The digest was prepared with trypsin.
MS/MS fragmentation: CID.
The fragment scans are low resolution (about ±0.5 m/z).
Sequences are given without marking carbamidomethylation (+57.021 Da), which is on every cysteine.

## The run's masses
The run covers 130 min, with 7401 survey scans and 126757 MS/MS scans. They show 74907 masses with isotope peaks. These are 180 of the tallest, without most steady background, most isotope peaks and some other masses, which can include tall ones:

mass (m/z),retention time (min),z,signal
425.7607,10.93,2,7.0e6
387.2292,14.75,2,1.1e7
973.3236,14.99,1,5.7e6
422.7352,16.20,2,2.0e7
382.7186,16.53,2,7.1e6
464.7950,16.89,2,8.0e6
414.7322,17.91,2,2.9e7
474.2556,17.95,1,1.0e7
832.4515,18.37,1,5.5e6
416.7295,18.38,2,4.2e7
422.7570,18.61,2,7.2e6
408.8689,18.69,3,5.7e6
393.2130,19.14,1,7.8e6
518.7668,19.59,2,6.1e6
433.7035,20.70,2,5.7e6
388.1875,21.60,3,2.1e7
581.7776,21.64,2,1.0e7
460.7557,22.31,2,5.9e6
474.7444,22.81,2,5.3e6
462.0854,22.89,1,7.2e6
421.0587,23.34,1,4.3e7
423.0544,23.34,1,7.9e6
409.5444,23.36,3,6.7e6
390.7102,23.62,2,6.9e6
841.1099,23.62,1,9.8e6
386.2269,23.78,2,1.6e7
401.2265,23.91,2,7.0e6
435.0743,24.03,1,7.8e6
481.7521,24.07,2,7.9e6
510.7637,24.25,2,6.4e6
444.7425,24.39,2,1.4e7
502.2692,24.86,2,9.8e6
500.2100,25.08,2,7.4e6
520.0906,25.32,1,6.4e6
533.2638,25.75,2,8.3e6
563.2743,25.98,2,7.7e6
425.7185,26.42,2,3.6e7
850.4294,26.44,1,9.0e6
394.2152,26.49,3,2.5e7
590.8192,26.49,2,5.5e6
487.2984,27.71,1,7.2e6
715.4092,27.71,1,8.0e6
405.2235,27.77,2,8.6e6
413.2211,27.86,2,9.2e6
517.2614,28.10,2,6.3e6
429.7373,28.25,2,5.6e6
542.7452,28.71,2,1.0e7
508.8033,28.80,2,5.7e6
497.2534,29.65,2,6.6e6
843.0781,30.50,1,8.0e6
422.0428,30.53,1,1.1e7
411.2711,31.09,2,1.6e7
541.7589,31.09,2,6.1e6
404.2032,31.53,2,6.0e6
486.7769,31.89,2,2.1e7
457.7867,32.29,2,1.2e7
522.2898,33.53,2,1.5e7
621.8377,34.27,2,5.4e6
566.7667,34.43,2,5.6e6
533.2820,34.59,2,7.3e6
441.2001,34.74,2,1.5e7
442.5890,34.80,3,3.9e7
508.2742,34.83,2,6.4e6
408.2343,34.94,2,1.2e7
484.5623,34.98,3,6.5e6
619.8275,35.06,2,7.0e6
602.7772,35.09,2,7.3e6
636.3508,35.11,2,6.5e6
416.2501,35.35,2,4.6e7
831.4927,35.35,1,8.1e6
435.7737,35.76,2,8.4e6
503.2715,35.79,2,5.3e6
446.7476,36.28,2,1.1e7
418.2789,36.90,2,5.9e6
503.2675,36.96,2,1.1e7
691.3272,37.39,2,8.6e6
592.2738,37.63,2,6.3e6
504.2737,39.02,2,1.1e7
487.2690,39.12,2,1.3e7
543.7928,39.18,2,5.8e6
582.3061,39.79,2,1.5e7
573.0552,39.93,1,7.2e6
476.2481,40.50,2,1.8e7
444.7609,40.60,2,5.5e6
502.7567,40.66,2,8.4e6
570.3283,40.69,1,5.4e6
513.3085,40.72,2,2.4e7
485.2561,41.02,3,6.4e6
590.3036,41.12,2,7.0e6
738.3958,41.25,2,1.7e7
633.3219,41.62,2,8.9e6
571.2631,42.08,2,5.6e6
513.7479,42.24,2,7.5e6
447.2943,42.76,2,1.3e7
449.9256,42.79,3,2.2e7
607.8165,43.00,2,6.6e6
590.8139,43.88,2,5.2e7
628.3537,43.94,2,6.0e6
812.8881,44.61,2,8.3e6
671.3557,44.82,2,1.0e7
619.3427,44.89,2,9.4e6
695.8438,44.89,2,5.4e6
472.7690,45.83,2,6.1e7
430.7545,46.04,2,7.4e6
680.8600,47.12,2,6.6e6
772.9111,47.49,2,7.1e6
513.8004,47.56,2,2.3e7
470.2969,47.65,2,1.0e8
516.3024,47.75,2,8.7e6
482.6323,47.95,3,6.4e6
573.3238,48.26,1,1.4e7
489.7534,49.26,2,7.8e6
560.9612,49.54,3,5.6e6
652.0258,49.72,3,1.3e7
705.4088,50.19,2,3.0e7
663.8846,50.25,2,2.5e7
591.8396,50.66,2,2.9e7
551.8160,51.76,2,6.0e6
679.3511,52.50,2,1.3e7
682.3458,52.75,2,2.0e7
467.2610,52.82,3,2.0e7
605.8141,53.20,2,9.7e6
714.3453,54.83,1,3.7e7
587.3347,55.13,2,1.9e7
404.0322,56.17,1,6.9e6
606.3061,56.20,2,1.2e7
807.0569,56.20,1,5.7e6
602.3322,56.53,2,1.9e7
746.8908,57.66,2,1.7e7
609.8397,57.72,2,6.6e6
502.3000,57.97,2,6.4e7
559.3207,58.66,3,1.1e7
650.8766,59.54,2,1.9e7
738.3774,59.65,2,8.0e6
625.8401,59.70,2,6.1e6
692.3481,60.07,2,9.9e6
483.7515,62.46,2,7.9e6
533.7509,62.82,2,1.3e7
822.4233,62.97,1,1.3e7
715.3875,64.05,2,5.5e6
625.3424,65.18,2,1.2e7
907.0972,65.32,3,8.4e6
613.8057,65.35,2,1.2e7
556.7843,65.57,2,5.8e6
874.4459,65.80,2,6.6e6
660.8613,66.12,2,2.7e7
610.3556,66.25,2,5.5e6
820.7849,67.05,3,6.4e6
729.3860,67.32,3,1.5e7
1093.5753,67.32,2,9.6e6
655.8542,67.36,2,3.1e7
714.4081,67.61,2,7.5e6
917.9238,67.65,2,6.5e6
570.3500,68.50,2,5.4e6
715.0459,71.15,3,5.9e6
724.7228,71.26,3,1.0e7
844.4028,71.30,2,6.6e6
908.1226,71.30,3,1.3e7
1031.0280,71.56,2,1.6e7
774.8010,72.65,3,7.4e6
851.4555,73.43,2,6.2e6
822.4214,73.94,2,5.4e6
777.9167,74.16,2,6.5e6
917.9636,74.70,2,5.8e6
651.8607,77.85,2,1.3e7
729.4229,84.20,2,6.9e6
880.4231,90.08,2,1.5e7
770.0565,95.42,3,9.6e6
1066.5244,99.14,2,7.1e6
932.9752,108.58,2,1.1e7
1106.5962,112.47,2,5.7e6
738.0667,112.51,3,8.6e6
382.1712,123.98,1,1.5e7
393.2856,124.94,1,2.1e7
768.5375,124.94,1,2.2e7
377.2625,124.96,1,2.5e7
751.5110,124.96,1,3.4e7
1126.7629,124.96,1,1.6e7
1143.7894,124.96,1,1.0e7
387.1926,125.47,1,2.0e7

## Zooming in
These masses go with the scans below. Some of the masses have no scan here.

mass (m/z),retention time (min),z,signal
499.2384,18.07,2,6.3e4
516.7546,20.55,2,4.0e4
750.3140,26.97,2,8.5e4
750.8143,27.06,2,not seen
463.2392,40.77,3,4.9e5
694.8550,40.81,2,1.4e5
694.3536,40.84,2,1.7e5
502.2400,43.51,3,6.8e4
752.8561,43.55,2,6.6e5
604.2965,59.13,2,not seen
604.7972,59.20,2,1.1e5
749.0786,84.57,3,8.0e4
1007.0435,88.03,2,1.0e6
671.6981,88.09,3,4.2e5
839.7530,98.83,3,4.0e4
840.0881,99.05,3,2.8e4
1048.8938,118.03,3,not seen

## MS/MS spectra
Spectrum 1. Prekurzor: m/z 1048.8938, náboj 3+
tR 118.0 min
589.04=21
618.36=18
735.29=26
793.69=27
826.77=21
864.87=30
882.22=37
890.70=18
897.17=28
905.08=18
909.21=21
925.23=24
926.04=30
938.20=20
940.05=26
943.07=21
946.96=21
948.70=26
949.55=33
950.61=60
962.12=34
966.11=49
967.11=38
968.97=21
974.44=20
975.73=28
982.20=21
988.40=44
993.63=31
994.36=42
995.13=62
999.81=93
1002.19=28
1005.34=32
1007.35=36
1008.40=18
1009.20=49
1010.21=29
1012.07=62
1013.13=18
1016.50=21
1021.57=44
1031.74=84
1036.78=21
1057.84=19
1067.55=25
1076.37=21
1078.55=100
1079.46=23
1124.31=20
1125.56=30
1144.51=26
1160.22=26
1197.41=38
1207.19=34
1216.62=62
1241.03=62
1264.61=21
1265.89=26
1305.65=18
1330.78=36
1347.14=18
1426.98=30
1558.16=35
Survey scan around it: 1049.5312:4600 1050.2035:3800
Likeliest peptide: EFADALEVIPYTLAENAGLNPIAIVTELR isolated at M+2
Chance of being right: 0.40
Also possible: EFADALEVIPYTLAEN[Deamidated]AGLNPIAIVTELR isolated at M+1 (prob. 0.10)
Either deamidation, or the instrument picked a heavier isotope.
Peak labels for the first candidate:
b9: 988.40
b10-H2O: 1067.55
y20++: 1078.55
y10: 1125.56
b23++: 1207.19
y24++: 1305.65

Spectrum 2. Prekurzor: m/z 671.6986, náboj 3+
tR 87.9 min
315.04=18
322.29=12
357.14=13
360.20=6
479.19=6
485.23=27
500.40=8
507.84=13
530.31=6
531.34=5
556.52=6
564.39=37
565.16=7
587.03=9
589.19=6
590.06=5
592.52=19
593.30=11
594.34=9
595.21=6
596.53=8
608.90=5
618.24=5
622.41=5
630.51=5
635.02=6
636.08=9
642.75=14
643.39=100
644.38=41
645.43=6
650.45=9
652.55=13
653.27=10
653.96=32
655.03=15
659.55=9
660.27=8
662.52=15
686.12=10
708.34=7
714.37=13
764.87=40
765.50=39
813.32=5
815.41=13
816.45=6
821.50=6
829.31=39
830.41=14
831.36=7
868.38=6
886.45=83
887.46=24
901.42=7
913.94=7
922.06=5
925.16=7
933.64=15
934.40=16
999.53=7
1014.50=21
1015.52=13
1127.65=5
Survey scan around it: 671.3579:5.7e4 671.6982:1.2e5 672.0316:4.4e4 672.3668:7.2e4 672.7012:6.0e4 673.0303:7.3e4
Likeliest peptide: GLWQPFTALLGDAPSVNVK
Chance of being right: 0.99
Peak labels:
y6++: 322.29
b3: 357.14
y3: 360.20
b4: 485.23
y10++: 500.40
b9++: 507.84
b10++: 564.39
y12++: 592.52
y13++: 642.75
y6: 643.39
y6 isotope: 644.38
b12++: 650.45
b13++: 686.12
y7: 714.37
y15++: 764.87
b7-NH3: 813.32
y8 or y16++: 829.31
y9-H2O: 868.38
y9: 886.45
y9 isotope: 887.46
b8: 901.42
y17++: 922.06
b18++: 934.40
y10: 999.53
b9: 1014.50
b9 isotope: 1015.52
b10: 1127.65

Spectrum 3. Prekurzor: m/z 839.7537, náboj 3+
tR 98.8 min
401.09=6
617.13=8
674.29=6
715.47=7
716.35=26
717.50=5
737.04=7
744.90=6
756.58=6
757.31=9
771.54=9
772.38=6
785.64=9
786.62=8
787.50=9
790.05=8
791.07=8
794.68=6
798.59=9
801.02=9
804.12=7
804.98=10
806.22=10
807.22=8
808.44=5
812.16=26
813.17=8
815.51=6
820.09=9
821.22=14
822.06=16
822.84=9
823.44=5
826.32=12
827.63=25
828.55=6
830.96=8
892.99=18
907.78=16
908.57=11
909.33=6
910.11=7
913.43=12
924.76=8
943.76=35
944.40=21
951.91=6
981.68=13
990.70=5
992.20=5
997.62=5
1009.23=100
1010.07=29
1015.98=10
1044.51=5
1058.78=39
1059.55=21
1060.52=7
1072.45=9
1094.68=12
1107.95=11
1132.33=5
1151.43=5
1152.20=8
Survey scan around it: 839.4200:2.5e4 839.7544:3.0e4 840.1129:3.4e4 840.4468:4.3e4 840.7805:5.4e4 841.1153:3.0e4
Likeliest peptide: VDDAVMANIEVAVSEVQSSFHLR isolated at M+1
Chance of being right: 0.60
Peak labels:
b4: 401.09
y14++: 794.68
b16++: 822.06
y16++: 907.78
y17++: 943.76
y18++: 1009.23
y19++: 1058.78

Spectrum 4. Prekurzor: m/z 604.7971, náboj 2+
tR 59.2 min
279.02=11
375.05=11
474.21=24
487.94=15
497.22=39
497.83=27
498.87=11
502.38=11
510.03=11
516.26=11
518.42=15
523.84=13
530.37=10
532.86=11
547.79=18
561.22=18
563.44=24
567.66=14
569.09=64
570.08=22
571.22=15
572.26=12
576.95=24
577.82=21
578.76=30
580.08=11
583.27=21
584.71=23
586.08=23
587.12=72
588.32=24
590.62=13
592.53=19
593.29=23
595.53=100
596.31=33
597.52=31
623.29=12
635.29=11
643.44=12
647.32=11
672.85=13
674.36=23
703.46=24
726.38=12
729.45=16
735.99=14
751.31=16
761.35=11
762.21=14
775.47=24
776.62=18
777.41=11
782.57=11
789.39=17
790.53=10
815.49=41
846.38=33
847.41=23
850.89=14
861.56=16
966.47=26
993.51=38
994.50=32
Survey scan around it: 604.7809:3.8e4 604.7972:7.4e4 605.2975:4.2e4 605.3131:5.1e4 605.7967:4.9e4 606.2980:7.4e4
Likeliest peptide: VDFGDIDGLEK isolated at M+1
Chance of being right: 0.99
Peak labels:
y9++: 497.22
b5-H2O: 516.26
y5: 561.22
parent-H2O++: 595.53
b6: 647.32
y6: 674.36
b7: 762.21
y7: 789.39
y7 isotope: 790.53
y8: 846.38
y9: 993.51

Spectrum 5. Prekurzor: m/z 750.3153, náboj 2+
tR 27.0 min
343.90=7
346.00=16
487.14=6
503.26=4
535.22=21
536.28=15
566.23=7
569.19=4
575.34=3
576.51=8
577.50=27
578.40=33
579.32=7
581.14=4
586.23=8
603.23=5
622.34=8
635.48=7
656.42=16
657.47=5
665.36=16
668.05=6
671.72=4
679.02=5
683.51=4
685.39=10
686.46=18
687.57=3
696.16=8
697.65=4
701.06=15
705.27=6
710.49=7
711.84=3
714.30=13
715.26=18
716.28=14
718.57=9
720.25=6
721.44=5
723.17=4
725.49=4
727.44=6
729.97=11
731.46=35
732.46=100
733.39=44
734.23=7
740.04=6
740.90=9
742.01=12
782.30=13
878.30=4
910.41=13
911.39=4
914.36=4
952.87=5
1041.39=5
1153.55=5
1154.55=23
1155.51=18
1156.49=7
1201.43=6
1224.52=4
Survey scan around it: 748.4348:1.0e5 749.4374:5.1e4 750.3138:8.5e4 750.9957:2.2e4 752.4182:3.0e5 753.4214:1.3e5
Likeliest peptide: AVQCMQCSCVTR
Chance of being right: 0.99
Peak labels:
y4: 535.22
y5: 622.34
y10-H2O++: 656.42
y10++: 665.36
y11++: 715.26
y6: 782.30
b7: 878.30
y7: 910.41
y7 isotope: 911.39
y8: 1041.39
y9: 1201.43
b10: 1224.52

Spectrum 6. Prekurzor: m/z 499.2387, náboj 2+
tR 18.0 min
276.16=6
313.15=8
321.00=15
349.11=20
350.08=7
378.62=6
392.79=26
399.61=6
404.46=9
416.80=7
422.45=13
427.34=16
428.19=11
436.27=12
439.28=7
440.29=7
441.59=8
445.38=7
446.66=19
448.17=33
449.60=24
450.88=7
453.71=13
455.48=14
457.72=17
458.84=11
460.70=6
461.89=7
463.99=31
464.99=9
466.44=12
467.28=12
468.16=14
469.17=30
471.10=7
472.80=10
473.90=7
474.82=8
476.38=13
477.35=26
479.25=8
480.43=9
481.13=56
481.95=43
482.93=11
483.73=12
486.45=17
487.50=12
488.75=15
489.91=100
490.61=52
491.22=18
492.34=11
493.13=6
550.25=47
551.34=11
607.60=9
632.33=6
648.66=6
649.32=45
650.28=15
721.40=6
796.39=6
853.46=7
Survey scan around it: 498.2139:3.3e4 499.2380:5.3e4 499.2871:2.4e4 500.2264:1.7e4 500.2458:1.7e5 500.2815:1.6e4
Likeliest peptide: SGGFVNSSSR
Chance of being right: 0.99
Peak labels:
y3 or b4: 349.11
y8++: 427.34
y4: 436.27
b5: 448.17
parent-H2O++: 489.91
y5: 550.25
y5 isotope: 551.34
y6: 649.32
y6 isotope: 650.28
y7: 796.39
y8: 853.46

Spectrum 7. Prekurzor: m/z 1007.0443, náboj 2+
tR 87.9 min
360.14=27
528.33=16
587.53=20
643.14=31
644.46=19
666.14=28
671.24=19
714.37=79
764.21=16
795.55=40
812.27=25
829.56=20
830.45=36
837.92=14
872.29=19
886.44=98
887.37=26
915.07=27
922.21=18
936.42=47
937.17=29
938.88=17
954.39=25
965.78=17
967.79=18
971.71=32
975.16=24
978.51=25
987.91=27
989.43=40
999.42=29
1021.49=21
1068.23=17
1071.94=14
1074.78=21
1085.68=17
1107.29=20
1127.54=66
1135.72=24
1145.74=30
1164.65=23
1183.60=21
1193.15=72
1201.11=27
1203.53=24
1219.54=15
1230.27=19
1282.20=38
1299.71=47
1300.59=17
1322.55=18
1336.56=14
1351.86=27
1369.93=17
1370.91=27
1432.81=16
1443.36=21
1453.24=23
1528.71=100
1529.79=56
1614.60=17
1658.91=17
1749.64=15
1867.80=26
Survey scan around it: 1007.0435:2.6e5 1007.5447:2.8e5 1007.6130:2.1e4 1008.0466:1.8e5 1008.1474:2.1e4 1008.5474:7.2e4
Same neutral mass as scan 2, in a different charge state and at about the same time. Shared peaks include scan 2's b10, y3, y7, y9, y10 and y17++.
Likeliest peptide: GLWQPFTALLGDAPSVNVK
Chance of being right: 0.99
Peak labels:
y3: 360.14
y5-H2O: 528.33
y6 or y13++: 643.14
y7: 714.37
b7-H2O or y8-NH3: 812.27
y8: 829.56
b7: 830.45
y9: 886.44
y9 isotope: 887.37
y17++: 922.21
y18++: 978.51
y10: 999.42
b10: 1127.54
y12: 1183.60
b12: 1299.71
b12 isotope: 1300.59
y15: 1528.71
y15 isotope: 1529.79

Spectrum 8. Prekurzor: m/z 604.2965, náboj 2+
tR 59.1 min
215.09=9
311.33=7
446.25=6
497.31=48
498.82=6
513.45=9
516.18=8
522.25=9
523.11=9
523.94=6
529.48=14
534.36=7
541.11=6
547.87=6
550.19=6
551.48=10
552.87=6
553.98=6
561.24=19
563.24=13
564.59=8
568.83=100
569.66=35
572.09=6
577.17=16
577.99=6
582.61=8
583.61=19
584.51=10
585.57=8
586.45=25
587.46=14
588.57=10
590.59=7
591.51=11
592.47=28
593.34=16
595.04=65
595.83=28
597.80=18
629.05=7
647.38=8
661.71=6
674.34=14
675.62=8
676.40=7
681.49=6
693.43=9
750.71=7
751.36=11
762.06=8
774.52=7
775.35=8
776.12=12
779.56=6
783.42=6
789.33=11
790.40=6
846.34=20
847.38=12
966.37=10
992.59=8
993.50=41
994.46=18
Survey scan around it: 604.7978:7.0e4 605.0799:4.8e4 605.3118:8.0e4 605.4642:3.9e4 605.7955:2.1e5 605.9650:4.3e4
Likeliest peptide: VDFGDIDGLEK
Chance of being right: 0.99
Peak labels:
b2: 215.09
y4: 446.25
y9++: 497.31
b5-H2O: 516.18
y5: 561.24
parent-H2O++: 595.04
b6: 647.38
y6: 674.34
y7: 789.33
y7 isotope: 790.40
y8: 846.34
y8 isotope: 847.38
y9: 993.50
y9 isotope: 994.46

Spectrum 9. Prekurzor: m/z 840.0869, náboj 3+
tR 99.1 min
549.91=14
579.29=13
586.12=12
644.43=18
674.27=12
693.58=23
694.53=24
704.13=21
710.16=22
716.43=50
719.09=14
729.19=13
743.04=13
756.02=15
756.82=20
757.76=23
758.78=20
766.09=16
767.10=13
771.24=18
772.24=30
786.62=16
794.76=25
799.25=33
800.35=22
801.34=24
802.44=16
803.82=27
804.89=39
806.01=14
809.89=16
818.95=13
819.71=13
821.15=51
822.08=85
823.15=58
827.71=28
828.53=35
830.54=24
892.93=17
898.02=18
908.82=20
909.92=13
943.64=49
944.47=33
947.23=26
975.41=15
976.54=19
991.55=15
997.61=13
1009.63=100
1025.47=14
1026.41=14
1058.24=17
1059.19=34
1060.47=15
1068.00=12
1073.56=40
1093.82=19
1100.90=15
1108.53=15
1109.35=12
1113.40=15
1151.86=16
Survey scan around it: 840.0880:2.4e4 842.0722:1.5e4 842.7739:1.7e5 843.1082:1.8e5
Likeliest peptide: VDDAVMANIEVAVSEVQSSFHLR isolated at M+2
Chance of being right: 0.40
Peak labels:
b11++: 579.29
b15++: 772.24
b16++: 822.08
y17++: 943.64
y21++: 1151.86

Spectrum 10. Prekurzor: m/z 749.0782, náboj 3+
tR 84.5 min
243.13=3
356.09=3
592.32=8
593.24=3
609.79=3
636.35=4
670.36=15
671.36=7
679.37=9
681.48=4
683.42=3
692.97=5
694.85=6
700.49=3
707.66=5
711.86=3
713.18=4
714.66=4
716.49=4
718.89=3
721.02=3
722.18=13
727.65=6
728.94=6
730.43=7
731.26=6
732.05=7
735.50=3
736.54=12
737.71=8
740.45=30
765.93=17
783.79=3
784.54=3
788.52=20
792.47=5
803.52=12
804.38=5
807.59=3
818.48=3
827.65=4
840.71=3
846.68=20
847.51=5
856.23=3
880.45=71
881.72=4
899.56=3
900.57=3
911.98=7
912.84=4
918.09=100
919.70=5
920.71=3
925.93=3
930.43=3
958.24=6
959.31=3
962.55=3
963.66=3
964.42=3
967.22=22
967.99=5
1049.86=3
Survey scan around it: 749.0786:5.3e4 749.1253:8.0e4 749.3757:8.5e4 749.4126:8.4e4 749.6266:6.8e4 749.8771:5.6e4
Likeliest peptide: ALQPFLPIFQQGLISGSAETK
Chance of being right: 0.90
Peak labels:
y6: 592.32
y6 isotope: 593.24
b6: 670.36
b6 isotope: 671.36
y7: 679.37
y13++: 683.42
y15++: 788.52
y8: 792.47
b8: 880.45
b17++: 899.56
y17++: 918.09
y10: 962.55
y18++: 967.22

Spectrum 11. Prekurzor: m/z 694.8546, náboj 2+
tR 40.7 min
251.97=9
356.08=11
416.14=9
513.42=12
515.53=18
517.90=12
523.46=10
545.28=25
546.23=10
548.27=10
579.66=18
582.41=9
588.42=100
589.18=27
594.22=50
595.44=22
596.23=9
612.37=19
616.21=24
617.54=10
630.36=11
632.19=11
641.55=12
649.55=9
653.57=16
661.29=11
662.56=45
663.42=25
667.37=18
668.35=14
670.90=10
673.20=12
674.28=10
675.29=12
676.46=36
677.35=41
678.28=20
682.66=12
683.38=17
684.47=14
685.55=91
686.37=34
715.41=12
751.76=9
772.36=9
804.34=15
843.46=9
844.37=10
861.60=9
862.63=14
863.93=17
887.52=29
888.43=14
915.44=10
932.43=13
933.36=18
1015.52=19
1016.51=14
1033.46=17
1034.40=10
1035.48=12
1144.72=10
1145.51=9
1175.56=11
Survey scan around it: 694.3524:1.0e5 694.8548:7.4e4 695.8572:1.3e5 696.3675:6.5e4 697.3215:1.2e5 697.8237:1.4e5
Likeliest peptide: IVCGAGDVAELQR isolated at M+1
Chance of being right: 0.99
Peak labels:
y3: 416.14
y4: 545.28
y4 isotope: 546.23
y11++: 588.42
y5: 616.21
b7: 673.20
parent-H2O++: 685.55
y6: 715.41
b8: 772.36
b9: 843.46
y8: 887.52
y8 isotope: 888.43
y10: 1015.52
y10 isotope: 1016.51
y11: 1175.56

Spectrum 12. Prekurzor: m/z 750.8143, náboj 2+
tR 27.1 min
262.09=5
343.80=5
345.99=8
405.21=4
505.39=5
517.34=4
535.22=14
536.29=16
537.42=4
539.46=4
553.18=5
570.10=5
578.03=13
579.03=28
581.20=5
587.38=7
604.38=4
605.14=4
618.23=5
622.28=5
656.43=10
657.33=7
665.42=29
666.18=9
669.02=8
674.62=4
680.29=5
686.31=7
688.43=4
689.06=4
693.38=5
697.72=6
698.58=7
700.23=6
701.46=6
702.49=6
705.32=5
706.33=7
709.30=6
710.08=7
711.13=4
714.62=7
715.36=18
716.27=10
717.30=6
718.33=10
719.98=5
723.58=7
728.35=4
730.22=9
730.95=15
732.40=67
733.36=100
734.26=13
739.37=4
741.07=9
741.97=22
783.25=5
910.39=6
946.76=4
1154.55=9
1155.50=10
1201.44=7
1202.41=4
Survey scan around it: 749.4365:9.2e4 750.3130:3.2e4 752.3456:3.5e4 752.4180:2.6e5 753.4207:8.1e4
Likeliest peptide: AVQCMQCSCVTR isolated at M+1
Chance of being right: 0.99
Peak labels:
y4-H2O: 517.34
y4: 535.22
y5: 622.28
y10-H2O++: 656.43
y10++: 665.42
b6-H2O: 700.23
b6: 718.33
parent-H2O++: 741.07
y7: 910.39
y9: 1201.44
y9 isotope: 1202.41

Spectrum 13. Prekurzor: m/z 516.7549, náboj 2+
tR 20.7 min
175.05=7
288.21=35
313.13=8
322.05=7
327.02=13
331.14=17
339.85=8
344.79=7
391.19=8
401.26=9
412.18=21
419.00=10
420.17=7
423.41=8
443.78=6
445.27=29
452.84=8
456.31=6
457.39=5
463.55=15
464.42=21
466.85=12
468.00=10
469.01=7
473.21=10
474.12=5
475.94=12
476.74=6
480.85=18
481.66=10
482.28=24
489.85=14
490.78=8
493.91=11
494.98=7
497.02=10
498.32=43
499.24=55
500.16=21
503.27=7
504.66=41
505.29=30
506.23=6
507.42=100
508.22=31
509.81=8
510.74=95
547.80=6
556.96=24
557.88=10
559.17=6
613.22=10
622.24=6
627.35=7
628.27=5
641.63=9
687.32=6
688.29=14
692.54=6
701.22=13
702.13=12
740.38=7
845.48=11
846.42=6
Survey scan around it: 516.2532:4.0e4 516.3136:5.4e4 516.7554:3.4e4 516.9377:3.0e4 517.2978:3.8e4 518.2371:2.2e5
Likeliest peptide: GESAEGGLPSK isolated at M+1
Chance of being right: 0.40
Peak labels:
y3-H2O: 313.13
b4-H2O: 327.02
y3: 331.14
y9++: 423.41
b5-H2O: 456.31
a6: 503.27
parent-H2O++: 507.42
y7: 687.32
b8: 701.22
y8-H2O: 740.38
y9: 845.48
y9 isotope: 846.42

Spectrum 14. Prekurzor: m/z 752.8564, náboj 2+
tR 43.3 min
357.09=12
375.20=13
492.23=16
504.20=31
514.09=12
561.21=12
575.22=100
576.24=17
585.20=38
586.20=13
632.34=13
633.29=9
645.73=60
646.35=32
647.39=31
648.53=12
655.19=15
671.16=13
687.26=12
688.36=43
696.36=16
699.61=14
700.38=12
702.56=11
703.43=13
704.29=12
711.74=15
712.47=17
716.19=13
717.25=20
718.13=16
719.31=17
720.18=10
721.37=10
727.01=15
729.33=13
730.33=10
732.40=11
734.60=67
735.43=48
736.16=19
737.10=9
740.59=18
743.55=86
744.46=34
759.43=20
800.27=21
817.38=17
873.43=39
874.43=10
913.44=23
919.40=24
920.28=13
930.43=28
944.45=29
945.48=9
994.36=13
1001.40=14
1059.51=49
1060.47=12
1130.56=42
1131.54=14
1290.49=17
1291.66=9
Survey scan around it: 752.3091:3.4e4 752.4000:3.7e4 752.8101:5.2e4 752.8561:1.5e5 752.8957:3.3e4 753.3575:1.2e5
Likeliest peptide: ITCADANAIAEEAR
Chance of being right: 0.99
Peak labels:
b3-H2O or y3-H2O: 357.09
y3 or b3: 375.20
y4: 504.20
b5: 561.21
y5: 575.22
y5 isotope: 576.24
b6: 632.34
y12++: 645.73
y6: 688.36
y13++: 696.36
b7-NH3: 729.33
parent-H2O++: 743.55
y7: 759.43
b8-NH3: 800.27
b8: 817.38
y8: 873.43
y8 isotope: 874.43
b9-NH3: 913.44
b9: 930.43
y9: 944.45
y9 isotope: 945.48
b10: 1001.40
y10: 1059.51
y10 isotope: 1060.47
y11: 1130.56
y11 isotope: 1131.54
y12: 1290.49
y12 isotope: 1291.66

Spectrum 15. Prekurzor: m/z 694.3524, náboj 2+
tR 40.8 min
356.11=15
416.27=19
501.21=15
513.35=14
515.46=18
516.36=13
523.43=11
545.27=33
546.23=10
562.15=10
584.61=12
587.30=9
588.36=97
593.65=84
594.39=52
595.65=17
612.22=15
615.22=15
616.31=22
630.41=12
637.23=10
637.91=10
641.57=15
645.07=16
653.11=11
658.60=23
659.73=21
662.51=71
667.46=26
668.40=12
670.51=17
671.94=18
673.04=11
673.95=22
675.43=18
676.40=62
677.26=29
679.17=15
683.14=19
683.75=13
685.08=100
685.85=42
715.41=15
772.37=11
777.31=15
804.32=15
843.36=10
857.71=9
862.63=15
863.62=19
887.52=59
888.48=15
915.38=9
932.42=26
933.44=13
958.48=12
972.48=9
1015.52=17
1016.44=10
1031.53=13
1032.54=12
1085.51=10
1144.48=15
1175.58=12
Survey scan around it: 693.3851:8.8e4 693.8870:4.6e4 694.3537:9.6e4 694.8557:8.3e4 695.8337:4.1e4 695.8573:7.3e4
Likeliest peptide: IVCGAGDVAELQR
Chance of being right: 0.99
Peak labels:
y3: 416.27
b5: 501.21
y4: 545.27
y4 isotope: 546.23
y11++: 588.36
y5: 616.31
y12++: 637.91
parent-H2O++: 685.08
y6: 715.41
b8: 772.37
b9: 843.36
y8: 887.52
y8 isotope: 888.48
y9: 958.48
b10: 972.48
y10: 1015.52
y10 isotope: 1016.44
b11: 1085.51
y11: 1175.58

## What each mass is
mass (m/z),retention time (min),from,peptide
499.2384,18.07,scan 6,SGGFVNSSSR
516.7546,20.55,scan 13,GESAEGGLPSK isolated at M+1 (only a guess)
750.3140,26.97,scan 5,AVQCMQCSCVTR
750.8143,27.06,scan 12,AVQCMQCSCVTR isolated at M+1
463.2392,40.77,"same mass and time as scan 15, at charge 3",IVCGAGDVAELQR
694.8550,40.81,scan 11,IVCGAGDVAELQR isolated at M+1
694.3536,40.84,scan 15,IVCGAGDVAELQR
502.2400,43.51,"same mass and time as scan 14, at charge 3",ITCADANAIAEEAR
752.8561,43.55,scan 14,ITCADANAIAEEAR
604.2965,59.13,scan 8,VDFGDIDGLEK
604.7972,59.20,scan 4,VDFGDIDGLEK isolated at M+1
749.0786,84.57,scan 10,ALQPFLPIFQQGLISGSAETK
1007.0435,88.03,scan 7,GLWQPFTALLGDAPSVNVK
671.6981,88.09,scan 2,GLWQPFTALLGDAPSVNVK
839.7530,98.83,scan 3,VDDAVMANIEVAVSEVQSSFHLR isolated at M+1 (uncertain)
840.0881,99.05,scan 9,VDDAVMANIEVAVSEVQSSFHLR isolated at M+2 (only a guess)
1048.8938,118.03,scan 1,EFADALEVIPYTLAENAGLNPIAIVTELR isolated at M+2 (only a guess)